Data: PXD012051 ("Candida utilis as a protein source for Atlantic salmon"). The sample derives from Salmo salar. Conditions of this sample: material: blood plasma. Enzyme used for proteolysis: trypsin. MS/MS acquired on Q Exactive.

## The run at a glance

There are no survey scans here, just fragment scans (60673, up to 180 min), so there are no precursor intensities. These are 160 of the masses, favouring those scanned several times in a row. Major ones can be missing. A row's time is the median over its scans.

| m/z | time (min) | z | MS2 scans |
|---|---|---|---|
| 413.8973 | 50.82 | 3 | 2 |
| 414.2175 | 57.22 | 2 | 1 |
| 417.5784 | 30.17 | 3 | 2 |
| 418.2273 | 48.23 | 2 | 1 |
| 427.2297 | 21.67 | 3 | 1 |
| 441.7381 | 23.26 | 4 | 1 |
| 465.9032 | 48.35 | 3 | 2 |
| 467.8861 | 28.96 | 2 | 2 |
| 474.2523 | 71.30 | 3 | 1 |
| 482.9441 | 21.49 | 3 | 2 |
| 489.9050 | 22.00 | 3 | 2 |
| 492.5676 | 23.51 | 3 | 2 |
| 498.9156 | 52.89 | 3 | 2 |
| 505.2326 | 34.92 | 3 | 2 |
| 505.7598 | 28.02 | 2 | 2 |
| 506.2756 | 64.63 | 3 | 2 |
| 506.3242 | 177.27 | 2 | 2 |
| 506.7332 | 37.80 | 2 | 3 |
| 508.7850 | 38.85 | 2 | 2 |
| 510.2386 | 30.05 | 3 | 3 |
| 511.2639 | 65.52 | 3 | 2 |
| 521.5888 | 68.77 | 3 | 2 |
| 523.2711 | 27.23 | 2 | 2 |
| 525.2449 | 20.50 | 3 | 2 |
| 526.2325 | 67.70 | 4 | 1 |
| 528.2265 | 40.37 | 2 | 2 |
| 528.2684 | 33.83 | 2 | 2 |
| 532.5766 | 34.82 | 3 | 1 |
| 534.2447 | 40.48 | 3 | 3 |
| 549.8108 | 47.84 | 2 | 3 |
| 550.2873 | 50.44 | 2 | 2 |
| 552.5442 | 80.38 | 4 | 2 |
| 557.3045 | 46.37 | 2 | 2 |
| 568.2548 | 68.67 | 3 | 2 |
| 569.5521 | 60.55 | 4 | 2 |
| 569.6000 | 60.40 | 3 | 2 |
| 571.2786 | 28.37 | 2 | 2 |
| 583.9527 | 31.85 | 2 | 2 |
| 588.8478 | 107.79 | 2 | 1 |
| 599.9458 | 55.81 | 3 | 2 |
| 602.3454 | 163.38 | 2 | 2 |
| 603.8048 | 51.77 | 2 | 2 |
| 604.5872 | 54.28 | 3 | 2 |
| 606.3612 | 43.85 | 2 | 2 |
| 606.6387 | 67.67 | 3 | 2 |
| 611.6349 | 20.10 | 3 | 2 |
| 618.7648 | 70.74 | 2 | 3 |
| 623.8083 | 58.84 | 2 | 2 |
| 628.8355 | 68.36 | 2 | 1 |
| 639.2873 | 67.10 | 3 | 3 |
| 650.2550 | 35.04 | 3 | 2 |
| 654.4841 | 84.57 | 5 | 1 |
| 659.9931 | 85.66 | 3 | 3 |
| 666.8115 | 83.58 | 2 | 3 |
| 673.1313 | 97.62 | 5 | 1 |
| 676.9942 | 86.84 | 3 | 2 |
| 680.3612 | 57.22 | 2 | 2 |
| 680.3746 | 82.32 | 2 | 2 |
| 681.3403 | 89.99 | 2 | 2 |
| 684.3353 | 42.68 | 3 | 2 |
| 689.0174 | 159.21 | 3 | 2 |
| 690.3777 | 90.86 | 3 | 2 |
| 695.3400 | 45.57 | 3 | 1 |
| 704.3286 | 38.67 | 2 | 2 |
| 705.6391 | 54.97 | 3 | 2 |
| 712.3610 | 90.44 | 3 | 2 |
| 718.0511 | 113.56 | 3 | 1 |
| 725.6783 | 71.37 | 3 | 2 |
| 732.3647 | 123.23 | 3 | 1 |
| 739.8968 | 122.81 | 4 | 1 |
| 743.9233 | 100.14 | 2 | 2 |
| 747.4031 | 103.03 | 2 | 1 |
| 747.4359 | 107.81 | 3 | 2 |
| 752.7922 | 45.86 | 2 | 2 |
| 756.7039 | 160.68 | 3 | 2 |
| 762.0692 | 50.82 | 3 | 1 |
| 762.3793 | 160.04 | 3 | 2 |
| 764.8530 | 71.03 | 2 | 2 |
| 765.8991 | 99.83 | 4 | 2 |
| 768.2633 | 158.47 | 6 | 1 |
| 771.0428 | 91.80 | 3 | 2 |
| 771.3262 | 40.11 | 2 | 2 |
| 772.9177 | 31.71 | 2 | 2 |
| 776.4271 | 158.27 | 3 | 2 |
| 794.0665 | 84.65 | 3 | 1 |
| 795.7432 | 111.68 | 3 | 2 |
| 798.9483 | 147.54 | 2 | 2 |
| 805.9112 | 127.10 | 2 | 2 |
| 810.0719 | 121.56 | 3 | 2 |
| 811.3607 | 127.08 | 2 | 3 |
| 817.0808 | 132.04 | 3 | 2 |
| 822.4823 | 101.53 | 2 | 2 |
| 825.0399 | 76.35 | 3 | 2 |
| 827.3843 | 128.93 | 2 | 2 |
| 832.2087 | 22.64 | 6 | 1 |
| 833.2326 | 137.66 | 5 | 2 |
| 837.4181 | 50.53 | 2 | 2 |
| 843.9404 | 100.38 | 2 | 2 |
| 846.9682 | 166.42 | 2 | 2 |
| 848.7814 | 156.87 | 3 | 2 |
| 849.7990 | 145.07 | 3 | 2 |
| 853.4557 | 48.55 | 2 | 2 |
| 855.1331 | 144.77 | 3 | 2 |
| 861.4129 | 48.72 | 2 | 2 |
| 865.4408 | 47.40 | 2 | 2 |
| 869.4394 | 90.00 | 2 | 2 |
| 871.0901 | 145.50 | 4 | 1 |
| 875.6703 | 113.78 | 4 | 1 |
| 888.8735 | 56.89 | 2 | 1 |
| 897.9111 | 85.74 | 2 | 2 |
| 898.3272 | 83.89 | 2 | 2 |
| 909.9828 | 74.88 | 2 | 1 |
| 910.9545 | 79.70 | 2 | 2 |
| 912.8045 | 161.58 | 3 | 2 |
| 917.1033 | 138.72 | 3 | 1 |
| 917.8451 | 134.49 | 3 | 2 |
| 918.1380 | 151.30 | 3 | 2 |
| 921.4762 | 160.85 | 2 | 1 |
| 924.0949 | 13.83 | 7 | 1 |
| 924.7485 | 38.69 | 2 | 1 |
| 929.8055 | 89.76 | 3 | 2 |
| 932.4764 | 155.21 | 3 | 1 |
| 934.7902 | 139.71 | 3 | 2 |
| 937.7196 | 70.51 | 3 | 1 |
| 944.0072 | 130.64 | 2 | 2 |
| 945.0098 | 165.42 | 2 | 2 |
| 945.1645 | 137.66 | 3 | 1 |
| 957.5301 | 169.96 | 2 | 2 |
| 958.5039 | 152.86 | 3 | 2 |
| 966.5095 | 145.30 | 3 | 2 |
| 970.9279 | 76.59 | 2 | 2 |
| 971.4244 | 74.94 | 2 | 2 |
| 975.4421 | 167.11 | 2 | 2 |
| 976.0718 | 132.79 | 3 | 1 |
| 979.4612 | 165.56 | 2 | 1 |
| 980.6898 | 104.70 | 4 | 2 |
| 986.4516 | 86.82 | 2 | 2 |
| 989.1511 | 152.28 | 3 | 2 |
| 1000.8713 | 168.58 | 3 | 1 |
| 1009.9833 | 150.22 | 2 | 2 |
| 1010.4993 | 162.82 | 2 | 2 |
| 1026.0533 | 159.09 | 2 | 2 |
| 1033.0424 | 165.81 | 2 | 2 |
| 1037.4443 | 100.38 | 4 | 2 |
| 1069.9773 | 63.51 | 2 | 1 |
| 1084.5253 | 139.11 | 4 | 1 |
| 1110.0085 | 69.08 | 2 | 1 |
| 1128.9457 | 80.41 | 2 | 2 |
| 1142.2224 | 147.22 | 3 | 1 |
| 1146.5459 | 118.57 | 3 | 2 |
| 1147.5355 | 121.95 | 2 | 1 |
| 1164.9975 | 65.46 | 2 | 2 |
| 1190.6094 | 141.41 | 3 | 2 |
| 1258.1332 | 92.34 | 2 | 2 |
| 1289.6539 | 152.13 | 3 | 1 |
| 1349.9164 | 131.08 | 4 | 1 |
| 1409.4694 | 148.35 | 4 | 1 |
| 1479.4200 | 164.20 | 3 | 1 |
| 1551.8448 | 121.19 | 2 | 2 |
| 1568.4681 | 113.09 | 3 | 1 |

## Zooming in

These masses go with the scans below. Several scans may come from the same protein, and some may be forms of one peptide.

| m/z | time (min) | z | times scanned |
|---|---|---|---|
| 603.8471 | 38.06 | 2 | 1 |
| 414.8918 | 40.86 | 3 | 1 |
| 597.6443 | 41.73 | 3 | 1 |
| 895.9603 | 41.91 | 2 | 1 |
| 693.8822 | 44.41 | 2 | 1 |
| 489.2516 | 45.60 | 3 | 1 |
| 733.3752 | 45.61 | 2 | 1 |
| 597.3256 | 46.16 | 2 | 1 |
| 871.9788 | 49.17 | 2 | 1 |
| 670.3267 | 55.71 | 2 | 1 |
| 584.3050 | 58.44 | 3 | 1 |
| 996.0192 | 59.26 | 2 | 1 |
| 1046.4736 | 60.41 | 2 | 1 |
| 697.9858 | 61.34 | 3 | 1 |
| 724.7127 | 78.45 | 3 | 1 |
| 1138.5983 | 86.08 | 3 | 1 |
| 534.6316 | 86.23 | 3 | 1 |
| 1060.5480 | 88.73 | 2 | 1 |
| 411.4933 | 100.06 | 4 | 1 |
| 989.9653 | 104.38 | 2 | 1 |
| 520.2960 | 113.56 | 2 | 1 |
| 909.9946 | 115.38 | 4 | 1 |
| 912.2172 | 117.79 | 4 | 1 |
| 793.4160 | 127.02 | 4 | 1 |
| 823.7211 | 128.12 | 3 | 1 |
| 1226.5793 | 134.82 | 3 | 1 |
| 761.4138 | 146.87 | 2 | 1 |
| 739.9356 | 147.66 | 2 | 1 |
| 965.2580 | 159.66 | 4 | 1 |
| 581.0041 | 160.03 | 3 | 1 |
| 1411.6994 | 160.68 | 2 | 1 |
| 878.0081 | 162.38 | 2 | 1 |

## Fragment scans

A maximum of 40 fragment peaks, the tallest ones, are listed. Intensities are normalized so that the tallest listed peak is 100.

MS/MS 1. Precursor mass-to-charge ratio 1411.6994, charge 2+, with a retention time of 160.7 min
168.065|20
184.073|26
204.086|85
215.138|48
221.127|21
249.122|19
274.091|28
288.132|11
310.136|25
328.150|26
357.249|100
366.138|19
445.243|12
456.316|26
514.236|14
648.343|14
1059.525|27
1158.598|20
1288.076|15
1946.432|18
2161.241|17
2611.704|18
Labelled peaks: 357.249 [y3] | 1059.525 [y11] | 456.316 [y4] | 328.150 [internal PET] | 310.136 [internal PET-H2O] | 221.127 [a2] | 1158.598 [y12] | 249.122 [b2]
Top hit: TFFPETWIWDLVEVGESGSADVPLK (60%)

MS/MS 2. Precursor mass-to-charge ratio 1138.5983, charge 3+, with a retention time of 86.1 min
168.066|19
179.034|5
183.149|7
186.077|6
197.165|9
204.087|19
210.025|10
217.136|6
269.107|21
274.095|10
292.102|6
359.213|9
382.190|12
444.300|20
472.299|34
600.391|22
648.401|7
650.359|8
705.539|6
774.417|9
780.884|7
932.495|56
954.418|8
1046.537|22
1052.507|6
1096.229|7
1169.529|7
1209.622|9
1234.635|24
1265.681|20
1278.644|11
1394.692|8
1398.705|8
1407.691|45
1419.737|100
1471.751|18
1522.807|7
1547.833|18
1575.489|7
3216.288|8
Labelled peaks: 1419.737 [y12] | 932.495 [y8] | 1407.691 [y24(2+)] | 472.299 [b4] | 1046.537 [y9] | 600.391 [b5] | 444.300 [a4] | 1471.751 [y25(2+)] | 1547.833 [y13] | 774.417 [y13(2+)] | 359.213 [b3] | 1209.622 [y10] | 1398.705 [y24-H2O(2+)] | 650.359 [y5] | 1522.807 [b13]
Top hit: KVMIKPYSPMTFVQTDKPIYNPGQTVQFR (90%)

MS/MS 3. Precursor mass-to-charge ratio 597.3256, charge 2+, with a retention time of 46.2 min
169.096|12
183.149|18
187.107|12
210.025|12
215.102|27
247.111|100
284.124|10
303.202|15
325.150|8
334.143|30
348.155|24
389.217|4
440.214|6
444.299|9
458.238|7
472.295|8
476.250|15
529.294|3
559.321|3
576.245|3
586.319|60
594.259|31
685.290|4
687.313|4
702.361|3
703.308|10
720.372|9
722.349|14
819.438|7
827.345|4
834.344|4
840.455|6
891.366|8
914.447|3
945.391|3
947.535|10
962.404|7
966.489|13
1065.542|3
Labelled peaks: 247.111 [y2] | 594.259 [y5] | 334.143 [y3] | 348.155 [internal PYS] | 476.250 [internal KPYS] | 722.349 [y6] | 947.535 [b8] | 444.299 [a4] | 472.295 [b4] | 389.217 [internal KPY] | 1065.542 [y9] | 576.245 [y5-H2O]
Top hit: KVMIKPYSPM (99%)

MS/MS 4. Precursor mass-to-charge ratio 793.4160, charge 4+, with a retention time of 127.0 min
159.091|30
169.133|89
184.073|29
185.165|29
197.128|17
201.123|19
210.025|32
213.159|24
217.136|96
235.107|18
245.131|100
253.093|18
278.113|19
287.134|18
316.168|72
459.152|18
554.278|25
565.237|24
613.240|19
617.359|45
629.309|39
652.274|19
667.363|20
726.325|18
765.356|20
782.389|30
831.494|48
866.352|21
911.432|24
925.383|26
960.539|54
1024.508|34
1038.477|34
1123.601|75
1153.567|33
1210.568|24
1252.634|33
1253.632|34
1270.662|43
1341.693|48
Labelled peaks: 1253.632 [y10 isotope] | 1024.508 [y8] | 1252.634 [y10] | 1153.567 [y9] | 782.389 [y6] | 185.165 [a2] | 554.278 [y4] | 911.432 [y7] | 213.159 [b2] | 765.356 [y6-NH3] | 667.363 [y5]
Top hit: VITLDTNFSPVNQLYNVVELEDIHQNR (90%)

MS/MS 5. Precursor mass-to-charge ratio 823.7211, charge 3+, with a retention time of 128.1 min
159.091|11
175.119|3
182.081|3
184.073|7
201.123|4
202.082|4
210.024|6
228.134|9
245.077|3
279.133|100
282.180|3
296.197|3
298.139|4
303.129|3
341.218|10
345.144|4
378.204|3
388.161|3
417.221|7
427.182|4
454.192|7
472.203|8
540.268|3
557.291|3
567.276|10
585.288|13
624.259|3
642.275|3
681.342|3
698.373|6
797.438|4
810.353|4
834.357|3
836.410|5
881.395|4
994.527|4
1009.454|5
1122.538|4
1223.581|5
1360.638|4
Labelled peaks: 279.133 [y2] | 585.288 [b5] | 567.276 [b5-H2O] | 341.218 [internal INL] | 228.134 [internal IN] | 472.203 [b4] | 184.073 [internal SN-H2O] | 454.192 [b4-H2O] | 698.373 [b6] | 797.438 [b7] | 202.082 [internal SN] | 298.139 [internal PEA] | 427.182 [internal PEAE] | 557.291 [a5] | 245.077 [b2] | 182.081 [y1] | 642.275 [internal PEAENT] | 681.342 [b6-NH3] | 378.204 [y3] | 303.129 [internal SNT]
Top hit: EDINLIVSNTPEAENTGYMVPY (90%)

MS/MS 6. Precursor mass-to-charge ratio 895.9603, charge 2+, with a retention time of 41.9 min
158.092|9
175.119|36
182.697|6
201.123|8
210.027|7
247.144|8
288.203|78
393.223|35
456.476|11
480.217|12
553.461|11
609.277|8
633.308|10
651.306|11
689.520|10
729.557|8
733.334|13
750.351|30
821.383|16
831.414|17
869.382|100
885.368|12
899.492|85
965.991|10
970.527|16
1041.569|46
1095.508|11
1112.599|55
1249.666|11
Labelled peaks: 899.492 [y9] | 288.203 [y2] | 1112.599 [y12] | 1041.569 [y11] | 175.119 [y1] | 750.351 [b7] | 970.527 [y10] | 821.383 [b8] | 733.334 [b7-NH3] | 1249.666 [y13] | 158.092 [y1-NH3]
Top hit: LQGNEHAAAPGVAATDLR (90%)

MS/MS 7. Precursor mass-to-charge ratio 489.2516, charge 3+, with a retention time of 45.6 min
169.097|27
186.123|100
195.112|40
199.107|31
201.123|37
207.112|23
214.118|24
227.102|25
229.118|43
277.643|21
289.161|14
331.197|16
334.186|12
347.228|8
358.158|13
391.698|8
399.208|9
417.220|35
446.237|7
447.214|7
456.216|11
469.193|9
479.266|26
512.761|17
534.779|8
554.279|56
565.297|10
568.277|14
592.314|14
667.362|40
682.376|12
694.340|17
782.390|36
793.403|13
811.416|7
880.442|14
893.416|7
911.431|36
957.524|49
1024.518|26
Against scan 4, the neutral mass is about 1704.90 Da lighter. The peaks in common include that scan's y4, y5, y6, y7 and y8.
Labelled peaks: 186.123 [a2] | 554.279 [y4] | 229.118 [internal VE] | 667.362 [y5] | 201.123 [internal VE-CO] | 782.390 [y6] | 911.431 [y7] | 417.220 [y3] | 1024.518 [y8] | 214.118 [b2] | 277.643 [y4(2+)] | 512.761 [y8(2+)] | 568.277 [y9-H2O(2+)] | 289.161 [y2] | 358.158 [internal LED] | 334.186 [y5(2+)] | 456.216 [y7(2+)] | 399.208 [y3-H2O] | 391.698 [y6(2+)] | 893.416 [y7-H2O] | 447.214 [y7-H2O(2+)]
Top hit: NVVELEDIHQNR (99%)

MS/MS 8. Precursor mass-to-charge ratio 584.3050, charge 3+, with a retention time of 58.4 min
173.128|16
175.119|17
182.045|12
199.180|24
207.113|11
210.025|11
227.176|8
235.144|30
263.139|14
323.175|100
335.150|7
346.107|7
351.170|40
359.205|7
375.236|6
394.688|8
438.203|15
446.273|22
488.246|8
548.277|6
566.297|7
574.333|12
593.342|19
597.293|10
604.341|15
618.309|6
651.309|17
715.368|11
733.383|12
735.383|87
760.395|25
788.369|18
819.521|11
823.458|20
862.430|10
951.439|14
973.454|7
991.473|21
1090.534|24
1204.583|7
Labelled peaks: 1090.534 [y10] | 446.273 [y4] | 991.473 [y9] | 175.119 [y1] | 173.128 [a2] | 604.341 [y6] | 733.383 [y7] | 715.368 [y7-H2O] | 862.430 [y8] | 973.454 [y9-H2O] | 1204.583 [b11]
Top hit: LSFNAKVEEEGTGITR (99%)

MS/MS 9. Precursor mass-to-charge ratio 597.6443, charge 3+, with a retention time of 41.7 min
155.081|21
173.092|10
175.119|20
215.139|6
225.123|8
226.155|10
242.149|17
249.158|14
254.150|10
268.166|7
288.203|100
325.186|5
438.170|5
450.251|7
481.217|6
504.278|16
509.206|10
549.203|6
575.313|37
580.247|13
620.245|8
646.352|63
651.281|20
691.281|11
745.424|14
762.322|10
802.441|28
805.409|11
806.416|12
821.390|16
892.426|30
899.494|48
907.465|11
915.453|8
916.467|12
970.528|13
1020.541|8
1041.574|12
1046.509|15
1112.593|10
The same neutral mass as scan 6, at another charge and at about the same time. The peaks in common include scan 6's b8, y1, y2, y9, y10 and y11.
Labelled peaks: 288.203 [y2] | 646.352 [y6] | 899.494 [y9] | 575.313 [y5] | 892.426 [b9] | 802.441 [y8] | 155.081 [internal PG] | 175.119 [y1] | 242.149 [b2] | 821.390 [b8] | 504.278 [y4] | 1046.509 [b11] | 745.424 [y7] | 970.528 [y10] | 1041.574 [y11] | 173.092 [internal AT] | 254.150 [internal PGV] | 225.123 [b2-NH3] | 450.251 [y9(2+)] | 325.186 [internal APGV] | 438.170 [internal GNEH]
Top hit: LQGNEHAAAPGVAATDLR (99%)

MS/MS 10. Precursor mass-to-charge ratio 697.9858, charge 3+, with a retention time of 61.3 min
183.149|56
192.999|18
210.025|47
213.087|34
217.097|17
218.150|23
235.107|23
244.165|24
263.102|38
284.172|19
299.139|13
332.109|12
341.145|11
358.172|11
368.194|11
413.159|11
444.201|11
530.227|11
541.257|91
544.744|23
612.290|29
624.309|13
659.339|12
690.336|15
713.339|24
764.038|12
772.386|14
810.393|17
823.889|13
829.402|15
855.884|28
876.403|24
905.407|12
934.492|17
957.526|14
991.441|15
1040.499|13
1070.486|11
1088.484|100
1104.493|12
Labelled peaks: 1088.484 [y9] | 541.257 [y4] | 263.102 [b2] | 213.087 [internal PD] | 612.290 [y5] | 713.339 [y6] | 876.403 [y7] | 544.744 [y9(2+)] | 235.107 [a2] | 284.172 [y2] | 991.441 [y8] | 905.407 [b8] | 358.172 [internal TQQ] | 444.201 [y3]
Top hit: FDVETQQGVPDYTAPC[Carbamidomethyl]HK (99%)

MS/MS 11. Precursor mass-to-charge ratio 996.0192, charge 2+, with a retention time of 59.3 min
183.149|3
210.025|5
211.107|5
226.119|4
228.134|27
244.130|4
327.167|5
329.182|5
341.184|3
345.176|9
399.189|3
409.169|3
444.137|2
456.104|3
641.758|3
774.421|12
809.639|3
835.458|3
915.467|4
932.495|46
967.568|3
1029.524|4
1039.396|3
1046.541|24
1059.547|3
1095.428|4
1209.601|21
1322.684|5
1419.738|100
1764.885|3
Relative to scan 2, this peptide measures about 1422.75 Da lighter. Shared peaks include that scan's y8, y9, y10, y12 and y13(2+).
Labelled peaks: 1419.738 [y12] | 932.495 [y8] | 228.134 [b2] | 1046.541 [y9] | 1209.601 [y10] | 774.421 [y13(2+)] | 345.176 [internal TDK] | 211.107 [b2-NH3] | 329.182 [b3] | 1322.684 [y11] | 327.167 [internal TDK-H2O] | 244.130 [internal DK] | 915.467 [y8-NH3] | 1059.547 [b9] | 341.184 [internal DKP]
Top hit: VQTDKPIYNPGQTVQFR (99%)

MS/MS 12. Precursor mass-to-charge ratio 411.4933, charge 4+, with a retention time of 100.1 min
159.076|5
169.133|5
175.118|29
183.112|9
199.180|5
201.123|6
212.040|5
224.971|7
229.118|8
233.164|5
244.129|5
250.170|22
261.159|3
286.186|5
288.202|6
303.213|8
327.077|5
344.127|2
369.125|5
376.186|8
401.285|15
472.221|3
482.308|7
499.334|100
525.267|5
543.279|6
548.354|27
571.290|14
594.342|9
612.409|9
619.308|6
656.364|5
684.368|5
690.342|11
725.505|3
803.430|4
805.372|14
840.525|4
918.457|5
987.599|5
Labelled peaks: 250.170 [y4(2+)] | 612.409 [y5] | 229.118 [b2] | 201.123 [a2] | 543.279 [b5] | 656.364 [b6] | 918.457 [b8] | 525.267 [b5-H2O] | 987.599 [y8] | 803.430 [b7] | 840.525 [y7] | 725.505 [y6]
Top hit: LDADKIFDLLPVK[Formyl]K (90%)

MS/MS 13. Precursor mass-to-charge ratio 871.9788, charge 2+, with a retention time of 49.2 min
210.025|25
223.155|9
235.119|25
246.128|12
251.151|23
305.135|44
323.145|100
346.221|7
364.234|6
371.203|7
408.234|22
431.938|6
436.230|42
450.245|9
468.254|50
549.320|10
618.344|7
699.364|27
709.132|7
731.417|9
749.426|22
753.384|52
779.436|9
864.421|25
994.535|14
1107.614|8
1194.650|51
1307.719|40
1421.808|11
Labelled peaks: 323.145 [b3] | 753.384 [y7] | 1194.650 [y11] | 468.254 [y4] | 305.135 [b3-H2O] | 436.230 [b4] | 1307.719 [y12] | 235.119 [internal PH] | 864.421 [y8-NH3] | 251.151 [internal HI] | 408.234 [a4] | 749.426 [b7] | 994.535 [y9] | 549.320 [b5] | 223.155 [internal HI-CO] | 450.245 [y4-H2O] | 731.417 [b7-H2O] | 779.436 [y14(2+)] | 1107.614 [y10] | 371.203 [y3] | 618.344 [b6-H2O] | 364.234 [internal HIL]
Top hit: GQHILSLIQPTSPHSK (99%)

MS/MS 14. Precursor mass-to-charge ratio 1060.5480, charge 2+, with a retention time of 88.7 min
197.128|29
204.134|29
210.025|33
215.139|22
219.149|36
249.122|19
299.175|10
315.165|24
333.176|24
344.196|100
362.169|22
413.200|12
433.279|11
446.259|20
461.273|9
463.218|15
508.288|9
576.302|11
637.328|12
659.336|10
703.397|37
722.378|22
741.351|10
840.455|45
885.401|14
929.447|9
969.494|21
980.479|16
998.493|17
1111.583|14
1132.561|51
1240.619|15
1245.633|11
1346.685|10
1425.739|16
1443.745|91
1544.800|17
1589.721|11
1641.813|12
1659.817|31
Labelled peaks: 344.196 [b3-H2O] | 1443.745 [y13] | 1132.561 [y10] | 840.455 [y8] | 703.397 [y7] | 1659.817 [y15] | 197.128 [b2-H2O] | 204.134 [y2] | 315.165 [y3-H2O] | 333.176 [y3] | 362.169 [internal FVD] | 722.378 [y13(2+)] | 215.139 [b2] | 969.494 [y9] | 446.259 [y4] | 249.122 [internal TF] | 1544.800 [y14] | 1425.739 [y13-H2O] | 463.218 [internal TFVD] | 413.200 [internal VDTP] | 1641.813 [y15-H2O] | 433.279 [a4] | 576.302 [b5] | 659.336 [b6-H2O] | 741.351 [internal PTIYEH] | 1346.685 [y12] | 461.273 [b4]
Top hit: LTFVDTPTIYEHGSIIEGK (99%)

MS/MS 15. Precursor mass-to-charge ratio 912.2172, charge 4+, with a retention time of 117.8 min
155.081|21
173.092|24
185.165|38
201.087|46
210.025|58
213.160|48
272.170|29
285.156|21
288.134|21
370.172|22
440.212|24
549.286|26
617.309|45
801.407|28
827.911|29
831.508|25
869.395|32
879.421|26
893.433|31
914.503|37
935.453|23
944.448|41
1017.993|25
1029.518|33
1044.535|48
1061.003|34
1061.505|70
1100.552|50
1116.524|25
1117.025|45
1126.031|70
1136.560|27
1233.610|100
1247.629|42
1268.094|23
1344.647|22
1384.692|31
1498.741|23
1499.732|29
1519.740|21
Labelled peaks: 1233.610 [y12] | 1100.552 [y21-H2O(2+)] | 1044.535 [b10] | 213.160 [b2] | 617.309 [y12(2+)] | 185.165 [a2] | 1136.560 [y11] | 549.286 [y5] | 879.421 [y8] | 440.212 [y8(2+)] | 370.172 [internal PSNA] | 1344.647 [y13-NH3] | 285.156 [internal NAV] | 1519.740 [y15]
Top hit: VLVEFSPSNAVPGEENTLQLSAQPGSLC[Carbamidomethyl]GLSTVDK selected as M+2 (55%)

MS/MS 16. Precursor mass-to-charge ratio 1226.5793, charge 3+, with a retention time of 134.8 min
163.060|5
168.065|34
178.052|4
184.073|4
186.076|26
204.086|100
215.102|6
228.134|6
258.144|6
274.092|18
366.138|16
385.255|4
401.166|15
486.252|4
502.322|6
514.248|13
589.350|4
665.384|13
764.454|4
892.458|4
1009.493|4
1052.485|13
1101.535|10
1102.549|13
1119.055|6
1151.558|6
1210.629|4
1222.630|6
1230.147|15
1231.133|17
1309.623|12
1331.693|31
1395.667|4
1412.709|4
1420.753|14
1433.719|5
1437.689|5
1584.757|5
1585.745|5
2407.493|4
Labelled peaks: 204.086 [HexNAc oxonium] | 168.065 [HexNAc-2H2O oxonium] | 1331.693 [Y1(2+)] | 186.076 [HexNAc-H2O oxonium] | 366.138 [HexHexNAc oxonium] | 1230.147 [Y0(2+)] | 665.384 [y5] | 228.134 [b2] | 258.144 [y2-H2O] | 502.322 [y4] | 1433.719 [b13-H2O] | 1210.629 [y10] | 764.454 [y6]
Top hit: INVVHFNNTPISDMLVYLLEK, glycosylated (about 1216 Da of glycan, composition uncertain), taking the precursor as the M+2 isotope peak (90%)

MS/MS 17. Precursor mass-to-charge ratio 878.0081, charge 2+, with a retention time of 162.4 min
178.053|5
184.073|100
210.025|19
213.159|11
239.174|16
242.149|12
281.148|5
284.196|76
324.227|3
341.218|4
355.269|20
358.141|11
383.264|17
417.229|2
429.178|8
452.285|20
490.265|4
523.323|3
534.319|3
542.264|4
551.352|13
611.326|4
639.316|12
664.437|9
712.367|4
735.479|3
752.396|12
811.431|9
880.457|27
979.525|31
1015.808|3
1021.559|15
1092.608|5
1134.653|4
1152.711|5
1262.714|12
Labelled peaks: 284.196 [b3] | 355.269 [a4] | 452.285 [internal PLLQ] | 383.264 [b4] | 1021.559 [b10] | 551.352 [internal PLLQV] | 1262.714 [b12] | 639.316 [internal PEMAPL] | 358.141 [internal PEM] | 664.437 [internal PLLQVL] | 811.431 [b8] | 429.178 [internal PEMA] | 281.148 [y2] | 341.218 [internal LQV] | 1134.653 [b11] | 324.227 [internal PLL]
Top hit: LAVVPEMAPLLQVLVY (90%)

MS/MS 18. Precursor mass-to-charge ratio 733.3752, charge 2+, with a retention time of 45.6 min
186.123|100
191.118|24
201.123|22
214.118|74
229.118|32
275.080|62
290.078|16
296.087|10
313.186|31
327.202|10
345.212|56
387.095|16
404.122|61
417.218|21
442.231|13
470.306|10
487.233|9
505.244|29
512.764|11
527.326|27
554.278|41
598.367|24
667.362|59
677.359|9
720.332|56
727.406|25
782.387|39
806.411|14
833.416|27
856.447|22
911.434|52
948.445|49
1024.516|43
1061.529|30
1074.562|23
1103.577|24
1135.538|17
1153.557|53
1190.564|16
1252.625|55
The same neutral mass as scan 7, in a different charge state and at about the same time. Recurring here: scan 7's b2, y3, y4, y5, y6, y7, y8 and y8(2+).
Labelled peaks: 186.123 [a2] | 214.118 [b2] | 667.362 [y5] | 1252.625 [y10] | 1153.557 [y9] | 911.434 [y7] | 1024.516 [y8] | 554.278 [y4] | 782.387 [y6] | 229.118 [internal VE] | 313.186 [b3] | 201.123 [internal VE-CO] | 417.218 [y3] | 1135.538 [y9-H2O] | 442.231 [b4] | 512.764 [y8(2+)]
Top hit: NVVELEDIHQNR (99%)

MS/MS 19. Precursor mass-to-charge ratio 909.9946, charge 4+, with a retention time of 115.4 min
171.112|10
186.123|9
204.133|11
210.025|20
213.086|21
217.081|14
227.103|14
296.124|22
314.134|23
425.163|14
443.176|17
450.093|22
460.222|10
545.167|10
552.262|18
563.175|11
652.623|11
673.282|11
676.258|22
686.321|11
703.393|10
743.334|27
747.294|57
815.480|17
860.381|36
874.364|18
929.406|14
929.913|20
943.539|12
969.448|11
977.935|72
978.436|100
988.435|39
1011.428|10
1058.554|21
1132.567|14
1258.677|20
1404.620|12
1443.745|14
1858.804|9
Labelled peaks: 815.480 [b15(2+)] | 1132.567 [y10] | 217.081 [b2] | 1443.745 [y13] | 204.133 [y2] | 703.393 [y7] | 186.123 [y2-H2O]
Top hit: SEVKQIALSYVIGKLTFVDTPTIYEHGSIIEGK selected as M+1 (60%)

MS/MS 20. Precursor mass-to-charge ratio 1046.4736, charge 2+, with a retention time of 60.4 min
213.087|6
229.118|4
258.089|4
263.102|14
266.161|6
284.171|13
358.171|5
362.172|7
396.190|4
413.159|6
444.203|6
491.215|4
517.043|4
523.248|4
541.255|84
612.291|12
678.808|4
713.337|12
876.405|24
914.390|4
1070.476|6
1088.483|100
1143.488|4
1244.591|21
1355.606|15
Same neutral mass as scan 10, in a different charge state. Recurring here: scan 10's b2, y2, y3, y4, y5, y6, y7 and y9.
Labelled peaks: 1088.483 [y9] | 541.255 [y4] | 876.405 [y7] | 1355.606 [y12-NH3] | 263.102 [b2] | 284.171 [y2] | 612.291 [y5] | 713.337 [y6] | 362.172 [b3] | 266.161 [y2-H2O] | 213.087 [internal PD] | 1070.476 [y9-H2O] | 444.203 [y3] | 358.171 [internal TQQ] | 523.248 [y4-H2O] | 491.215 [b4] | 229.118 [internal VE] | 258.089 [internal PC[Carbamidomethyl]]
Top hit: FDVETQQGVPDYTAPC[Carbamidomethyl]HK (99%)

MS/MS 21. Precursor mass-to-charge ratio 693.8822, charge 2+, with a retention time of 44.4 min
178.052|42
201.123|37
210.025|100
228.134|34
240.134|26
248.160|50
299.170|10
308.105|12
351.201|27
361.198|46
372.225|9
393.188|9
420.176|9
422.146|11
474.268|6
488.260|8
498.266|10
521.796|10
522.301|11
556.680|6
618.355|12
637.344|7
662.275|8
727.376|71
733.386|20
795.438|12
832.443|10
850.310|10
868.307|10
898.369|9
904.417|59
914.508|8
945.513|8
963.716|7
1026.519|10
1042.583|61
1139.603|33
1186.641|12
Labelled peaks: 1042.583 [y9] | 248.160 [y2] | 201.123 [b2] | 1139.603 [b11] | 240.134 [b3-H2O] | 733.386 [y6] | 618.355 [y5] | 1186.641 [y11] | 522.301 [y9(2+) isotope] | 521.796 [y9(2+)] | 832.443 [y7] | 637.344 [y12(2+)]
Top hit: LSGSPLVDRVDTK (99%)

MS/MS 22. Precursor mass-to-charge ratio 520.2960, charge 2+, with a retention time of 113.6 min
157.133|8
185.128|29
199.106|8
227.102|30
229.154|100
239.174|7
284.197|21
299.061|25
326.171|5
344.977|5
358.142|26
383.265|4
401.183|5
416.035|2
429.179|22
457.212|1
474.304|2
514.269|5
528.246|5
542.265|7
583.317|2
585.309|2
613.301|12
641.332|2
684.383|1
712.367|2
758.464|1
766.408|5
Labelled peaks: 229.154 [y2] | 227.102 [internal PE] | 185.128 [b2] | 358.142 [internal PEM] | 429.179 [internal PEMA] | 284.197 [b3] | 157.133 [a2] | 199.106 [internal PE-CO] | 542.265 [y5-H2O] | 326.171 [internal VPE] | 383.265 [b4] | 457.212 [internal VPEM]
Top hit: LAVVPEMAPL (70%)

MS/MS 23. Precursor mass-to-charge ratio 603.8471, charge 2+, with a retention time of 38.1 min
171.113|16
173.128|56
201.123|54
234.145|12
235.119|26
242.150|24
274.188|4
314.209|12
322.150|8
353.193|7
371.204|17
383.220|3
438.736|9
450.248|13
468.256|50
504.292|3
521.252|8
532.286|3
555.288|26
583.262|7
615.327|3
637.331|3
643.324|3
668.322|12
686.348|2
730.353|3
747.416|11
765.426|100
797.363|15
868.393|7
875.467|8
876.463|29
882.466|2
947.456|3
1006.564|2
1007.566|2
Labelled peaks: 765.426 [y7] | 173.128 [a2] | 201.123 [b2] | 468.256 [y4] | 876.463 [y8-NH3] | 555.288 [y5] | 235.119 [internal PH] | 242.150 [internal IQ] | 371.204 [y3] | 450.248 [y4-H2O] | 234.145 [y2] | 314.209 [b3] | 747.416 [y7-H2O] | 438.736 [y8-NH3(2+)] | 875.467 [y8-H2O] | 322.150 [internal SPH] | 353.193 [y3-H2O] | 532.286 [internal PISPH] | 383.220 [y7(2+)] | 1007.566 [y9 isotope] | 1006.564 [y9]
Top hit: SLIQPISPHSK (99%)

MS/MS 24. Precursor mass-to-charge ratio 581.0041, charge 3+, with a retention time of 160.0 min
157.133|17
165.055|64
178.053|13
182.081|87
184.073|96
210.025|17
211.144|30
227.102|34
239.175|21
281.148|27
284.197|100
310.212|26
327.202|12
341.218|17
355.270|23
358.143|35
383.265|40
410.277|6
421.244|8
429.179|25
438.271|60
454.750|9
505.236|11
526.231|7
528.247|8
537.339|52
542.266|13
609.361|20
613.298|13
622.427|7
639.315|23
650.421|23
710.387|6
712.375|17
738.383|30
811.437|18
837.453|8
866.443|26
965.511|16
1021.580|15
Labelled peaks: 284.197 [b3] | 182.081 [y1] | 438.271 [internal PLVQ] | 537.339 [internal PLVQV] | 383.265 [b4] | 358.143 [internal PEM] | 281.148 [y2] | 310.212 [internal PLV] | 429.179 [internal PEMA] | 355.270 [a4] | 639.315 [internal PEMAPL] | 650.421 [internal PLVQVL] | 609.361 [b6] | 811.437 [b8] | 157.133 [a2] | 341.218 [internal LVQ] | 1021.580 [b10] | 327.202 [internal VQV] | 526.231 [internal PEMAP]
Top hit: LAVVPEMAPLVQVLVY (90%)

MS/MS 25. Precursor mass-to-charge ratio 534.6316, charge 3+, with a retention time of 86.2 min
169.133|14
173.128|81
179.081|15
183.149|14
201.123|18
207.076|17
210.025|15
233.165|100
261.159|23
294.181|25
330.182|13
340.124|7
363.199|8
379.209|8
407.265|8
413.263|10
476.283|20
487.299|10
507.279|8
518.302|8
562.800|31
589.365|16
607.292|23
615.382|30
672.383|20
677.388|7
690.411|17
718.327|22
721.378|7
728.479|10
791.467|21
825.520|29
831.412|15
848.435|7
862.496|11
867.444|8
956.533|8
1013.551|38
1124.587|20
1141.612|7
Labelled peaks: 233.165 [a2] | 173.128 [internal LS-CO] | 1013.551 [y9] | 562.800 [y10-NH3(2+)] | 294.181 [y2] | 261.159 [b2] | 672.383 [y5] | 1124.587 [y10-NH3] | 201.123 [internal LS] | 330.182 [b3-H2O] | 507.279 [y9(2+)] | 518.302 [y4-NH3] | 407.265 [y3] | 379.209 [internal LHQ] | 956.533 [y8] | 1141.612 [y10]
Top hit: FLSIQGGNLHQLFK (99%)

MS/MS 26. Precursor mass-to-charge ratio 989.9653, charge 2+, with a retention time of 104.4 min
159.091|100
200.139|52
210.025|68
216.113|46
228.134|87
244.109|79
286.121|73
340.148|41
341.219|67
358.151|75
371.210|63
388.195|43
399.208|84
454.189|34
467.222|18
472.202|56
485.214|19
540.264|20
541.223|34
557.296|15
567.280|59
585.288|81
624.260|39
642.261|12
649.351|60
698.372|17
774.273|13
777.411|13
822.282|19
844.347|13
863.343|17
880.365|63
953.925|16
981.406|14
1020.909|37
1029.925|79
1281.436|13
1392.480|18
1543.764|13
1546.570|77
Against scan 5, the neutral mass is about 490.23 Da lighter. Shared peaks include that scan's b4, b5 and b6.
Labelled peaks: 585.288 [b5] | 341.219 [internal INL] | 880.365 [y8] | 567.280 [b5-H2O] | 472.202 [b4] | 340.148 [y3] | 454.189 [y4] | 541.223 [internal PEAEN] | 863.343 [y8-NH3] | 698.372 [b6] | 981.406 [y9]
Top hit: EDINLIVSNTPEAENTGY (90%)

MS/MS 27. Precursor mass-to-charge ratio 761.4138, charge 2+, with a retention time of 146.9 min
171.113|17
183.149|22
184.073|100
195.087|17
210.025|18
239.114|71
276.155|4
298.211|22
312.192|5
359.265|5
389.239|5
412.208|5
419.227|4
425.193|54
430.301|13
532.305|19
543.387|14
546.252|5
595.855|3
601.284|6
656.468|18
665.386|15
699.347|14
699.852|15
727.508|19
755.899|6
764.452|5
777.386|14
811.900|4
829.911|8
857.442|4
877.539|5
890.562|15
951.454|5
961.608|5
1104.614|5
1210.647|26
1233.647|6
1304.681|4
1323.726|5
Labelled peaks: 1210.647 [y10] | 171.113 [a2] | 665.386 [y5] | 1323.726 [y11] | 764.452 [y6] | 389.239 [y3] | 312.192 [b3] | 877.539 [y7] | 857.442 [b8] | 276.155 [y2]
Top hit: TPISDMLVYLLEK (90%)

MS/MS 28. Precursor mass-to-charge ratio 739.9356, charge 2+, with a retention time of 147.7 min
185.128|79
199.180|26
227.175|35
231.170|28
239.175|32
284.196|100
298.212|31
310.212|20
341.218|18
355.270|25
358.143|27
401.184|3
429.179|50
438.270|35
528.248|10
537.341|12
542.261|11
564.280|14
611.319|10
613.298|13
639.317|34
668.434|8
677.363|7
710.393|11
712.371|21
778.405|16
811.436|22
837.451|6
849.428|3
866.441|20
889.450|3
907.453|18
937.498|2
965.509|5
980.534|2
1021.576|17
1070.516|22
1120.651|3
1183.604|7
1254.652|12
Against scan 24, this peptide measures about 262.13 Da lighter. The peaks in common include scan 24's b3, b8 and b10.
Labelled peaks: 284.196 [b3] | 185.128 [b2] | 429.179 [internal PEMA] | 438.270 [internal PLVQ] | 639.317 [internal PEMAPL] | 231.170 [y2] | 358.143 [internal PEM] | 811.436 [b8] | 310.212 [internal PLV] | 341.218 [y3-H2O] | 1021.576 [b10] | 537.341 [internal PLVQV] | 668.434 [y6] | 1120.651 [b11]
Top hit: LAVVPEMAPLVQVL (85%)

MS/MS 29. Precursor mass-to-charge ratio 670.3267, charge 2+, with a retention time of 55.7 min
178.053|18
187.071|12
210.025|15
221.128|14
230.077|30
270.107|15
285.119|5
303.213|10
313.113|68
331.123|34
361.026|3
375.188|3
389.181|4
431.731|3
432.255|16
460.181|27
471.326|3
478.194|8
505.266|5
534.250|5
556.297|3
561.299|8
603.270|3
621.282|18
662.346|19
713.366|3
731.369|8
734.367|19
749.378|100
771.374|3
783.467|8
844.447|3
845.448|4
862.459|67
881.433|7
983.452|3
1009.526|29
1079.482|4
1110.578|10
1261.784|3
Labelled peaks: 749.378 [y6] | 313.113 [b3-H2O] | 862.459 [y7] | 331.123 [b3] | 230.077 [b2] | 1009.526 [y8] | 460.181 [b4-H2O] | 662.346 [y5] | 432.255 [y3] | 303.213 [y2] | 1110.578 [y9] | 478.194 [b4] | 561.299 [y4] | 731.369 [y6-H2O] | 505.266 [y8(2+)] | 844.447 [y7-H2O] | 375.188 [y6(2+)] | 431.731 [y7(2+)]
Top hit: [Carbamyl]-GETFLSTEERK (90%)

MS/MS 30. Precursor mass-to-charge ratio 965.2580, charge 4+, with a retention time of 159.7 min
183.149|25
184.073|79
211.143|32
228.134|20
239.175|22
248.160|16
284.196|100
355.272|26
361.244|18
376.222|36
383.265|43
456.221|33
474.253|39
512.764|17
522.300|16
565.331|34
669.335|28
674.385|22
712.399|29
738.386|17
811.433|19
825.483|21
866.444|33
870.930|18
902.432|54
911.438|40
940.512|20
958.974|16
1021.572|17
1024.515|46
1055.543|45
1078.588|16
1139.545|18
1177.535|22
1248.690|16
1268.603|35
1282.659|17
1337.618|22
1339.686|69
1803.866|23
Labelled peaks: 284.196 [b3] | 902.432 [y16(2+)] | 1024.515 [y18(2+)] | 383.265 [b4] | 474.253 [y4] | 376.222 [internal LVY] | 355.272 [a4] | 1803.866 [y16] | 1177.535 [y10] | 811.433 [b8] | 1021.572 [b10] | 958.974 [y17(2+)] | 1248.690 [b12]
Top hit: LAVVPEMAPLVQVLVYSMLPSETVIAHSM[Oxidation]NFPTEK selected as M+1 (85%)

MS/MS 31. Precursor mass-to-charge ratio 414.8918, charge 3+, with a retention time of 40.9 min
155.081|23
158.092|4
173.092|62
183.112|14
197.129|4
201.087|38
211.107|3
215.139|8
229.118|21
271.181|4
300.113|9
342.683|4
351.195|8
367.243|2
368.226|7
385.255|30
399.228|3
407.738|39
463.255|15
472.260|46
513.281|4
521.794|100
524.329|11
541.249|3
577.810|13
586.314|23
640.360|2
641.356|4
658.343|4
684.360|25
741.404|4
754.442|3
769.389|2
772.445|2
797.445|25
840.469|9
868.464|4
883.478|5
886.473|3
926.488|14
Labelled peaks: 521.794 [y8(2+)] | 173.092 [a2] | 472.260 [y7(2+)] | 407.738 [y6(2+)] | 201.087 [b2] | 385.255 [y3] | 684.360 [y5-NH3] | 797.445 [y6-NH3] | 586.314 [y9(2+)] | 229.118 [internal EV] | 463.255 [y7-H2O(2+)] | 926.488 [y7-NH3] | 524.329 [y4-NH3] | 351.195 [y5(2+)] | 368.226 [y3-NH3] | 271.181 [y4(2+)] | 342.683 [y5-NH3(2+)] | 513.281 [y8-NH3(2+)] | 158.092 [y1-NH3] | 211.107 [internal EV-H2O] | 399.228 [y6-NH3(2+)] | 367.243 [y3-H2O]
Top hit: AEVELC[Carbamidomethyl]RPLR (99%)

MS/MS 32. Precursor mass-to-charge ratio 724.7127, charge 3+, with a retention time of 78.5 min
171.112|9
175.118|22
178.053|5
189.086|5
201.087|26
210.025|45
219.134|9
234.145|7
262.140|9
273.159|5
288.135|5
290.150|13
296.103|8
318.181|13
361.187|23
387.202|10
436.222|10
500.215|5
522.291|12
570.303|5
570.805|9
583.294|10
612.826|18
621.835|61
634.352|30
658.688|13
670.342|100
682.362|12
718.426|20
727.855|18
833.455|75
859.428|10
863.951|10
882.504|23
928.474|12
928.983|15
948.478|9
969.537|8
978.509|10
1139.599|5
Labelled peaks: 670.342 [b11(2+)] | 833.455 [y7] | 201.087 [b2] | 175.118 [y1] | 718.426 [y6] | 727.855 [b12(2+)] | 612.826 [b10(2+)] | 928.983 [y15-NH3(2+) isotope] | 928.474 [y15-NH3(2+)] | 863.951 [y14-NH3(2+)] | 948.478 [y8]
Top hit: AEVELC[Carbamidomethyl]RPLRN[Deamidated]DVLISMR (90%)

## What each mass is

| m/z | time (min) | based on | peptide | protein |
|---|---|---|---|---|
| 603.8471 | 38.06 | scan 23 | SLIQPISPHSK | Alpha-2-macroglobulin isoform X2 (A0ABM3FAW6) |
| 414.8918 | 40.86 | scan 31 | AEVELC[Carbamidomethyl]RPLR | Alpha-2-macroglobulin isoform X2 (A0ABM3FAW6) |
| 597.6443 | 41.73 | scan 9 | LQGNEHAAAPGVAATDLR | Intelectin (A0A1S3MFB1) |
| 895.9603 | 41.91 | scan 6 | LQGNEHAAAPGVAATDLR | Intelectin (A0A1S3MFB1) |
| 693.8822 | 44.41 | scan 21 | LSGSPLVDRVDTK | a variant or close relative of Alpha-2-macroglobulin isoform X2 (A0ABM3FAW6) |
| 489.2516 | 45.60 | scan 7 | NVVELEDIHQNR | Alpha-2-macroglobulin isoform X2 (A0ABM3FAW6) |
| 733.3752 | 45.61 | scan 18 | NVVELEDIHQNR | Alpha-2-macroglobulin isoform X2 (A0ABM3FAW6) |
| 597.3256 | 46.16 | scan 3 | KVMIKPYSPM | Alpha-2-macroglobulin isoform X2 (A0ABM3FAW6) |
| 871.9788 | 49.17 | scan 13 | GQHILSLIQPTSPHSK | a variant or close relative of Alpha-2-macroglobulin isoform X2 (A0ABM3FAW6) |
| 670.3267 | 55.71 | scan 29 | [Carbamyl]-GETFLSTEERK | Alpha-2-macroglobulin isoform X2 (A0ABM3FAW6) |
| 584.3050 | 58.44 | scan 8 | LSFNAKVEEEGTGITR | Alpha-2-macroglobulin isoform X2 (A0ABM3FAW6) |
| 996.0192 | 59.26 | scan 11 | VQTDKPIYNPGQTVQFR | Alpha-2-macroglobulin isoform X2 (A0ABM3FAW6) |
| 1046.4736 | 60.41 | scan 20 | FDVETQQGVPDYTAPC[Carbamidomethyl]HK | Alpha-2-macroglobulin isoform X2 (A0ABM3FAW6) |
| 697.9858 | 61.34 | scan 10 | FDVETQQGVPDYTAPC[Carbamidomethyl]HK | Alpha-2-macroglobulin isoform X2 (A0ABM3FAW6) |
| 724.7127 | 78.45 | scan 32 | AEVELC[Carbamidomethyl]RPLRN[Deamidated]DVLISMR | Alpha-2-macroglobulin isoform X2 (A0ABM3FAW6) |
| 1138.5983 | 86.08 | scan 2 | KVMIKPYSPMTFVQTDKPIYNPGQTVQFR | Alpha-2-macroglobulin isoform X2 (A0ABM3FAW6) |
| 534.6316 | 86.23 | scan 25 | FLSIQGGNLHQLFK | Intelectin (A0A1S3MFB1) |
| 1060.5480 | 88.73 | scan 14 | LTFVDTPTIYEHGSIIEGK | Alpha-2-macroglobulin isoform X2 (A0ABM3FAW6) |
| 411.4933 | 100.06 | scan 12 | LDADKIFDLLPVK[Formyl]K | a variant or close relative of Alpha-2-macroglobulin isoform X2 (A0ABM3FAW6) |
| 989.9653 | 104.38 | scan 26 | EDINLIVSNTPEAENTGY | Alpha-2-macroglobulin isoform X2 (A0ABM3FAW6) |
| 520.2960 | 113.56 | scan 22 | LAVVPEMAPL (uncertain) | Alpha-2-macroglobulin isoform X2 (A0ABM3FAW6), if the peptide is right |
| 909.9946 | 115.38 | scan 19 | SEVKQIALSYVIGKLTFVDTPTIYEHGSIIEGK selected as M+1 (uncertain) | Alpha-2-macroglobulin isoform X2 (A0ABM3FAW6), if the peptide is right |
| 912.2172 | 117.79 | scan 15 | VLVEFSPSNAVPGEENTLQLSAQPGSLC[Carbamidomethyl]GLSTVDK selected as M+2 (uncertain) | a variant or close relative of Alpha-2-macroglobulin isoform X2 (A0ABM3FAW6), if the peptide is right |
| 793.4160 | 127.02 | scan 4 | VITLDTNFSPVNQLYNVVELEDIHQNR | Alpha-2-macroglobulin isoform X2 (A0ABM3FAW6) |
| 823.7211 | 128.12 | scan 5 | EDINLIVSNTPEAENTGYMVPY | Alpha-2-macroglobulin isoform X2 (A0ABM3FAW6) |
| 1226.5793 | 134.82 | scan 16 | INVVHFNNTPISDMLVYLLEK carrying about 1216 Da of N-glycan of unsettled composition, taking the precursor as the M+2 isotope peak | Alpha-2-macroglobulin isoform X2 (A0ABM3FAW6) |
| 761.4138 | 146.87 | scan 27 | TPISDMLVYLLEK | Alpha-2-macroglobulin isoform X2 (A0ABM3FAW6) |
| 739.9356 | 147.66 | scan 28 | LAVVPEMAPLVQVL | Alpha-2-macroglobulin isoform X2 (A0ABM3FAW6) |
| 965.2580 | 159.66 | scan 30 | LAVVPEMAPLVQVLVYSMLPSETVIAHSM[Oxidation]NFPTEK selected as M+1 | Alpha-2-macroglobulin isoform X2 (A0ABM3FAW6) |
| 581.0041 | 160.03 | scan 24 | LAVVPEMAPLVQVLVY | Alpha-2-macroglobulin isoform X2 (A0ABM3FAW6) |
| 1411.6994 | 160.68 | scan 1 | TFFPETWIWDLVEVGESGSADVPLK (uncertain) | a variant or close relative of Alpha-2-macroglobulin isoform X2 (A0ABM3FAW6), if the peptide is right |
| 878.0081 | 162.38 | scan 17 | LAVVPEMAPLLQVLVY | a variant or close relative of Alpha-2-macroglobulin isoform X2 (A0ABM3FAW6) |

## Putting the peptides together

- Scans 2, 3, 4, 5, 7, 8, 10, 11, 12, 13, 14, 16, 17, 18, 20, 21, 23, 24, 26, 27, 28, 29, 30, 31 and 32: 23 peptides of Alpha-2-macroglobulin isoform X2 (LOC106612536, A0ABM3FAW6) or of its close relatives. Scans 1, 15, 19 and 22 may belong here too.
- Scans 6, 9 and 25: 2 peptides of Intelectin (LOC106572192, A0A1S3MFB1). These scans cover residues 24-41 and 187-200 of its 325 residues.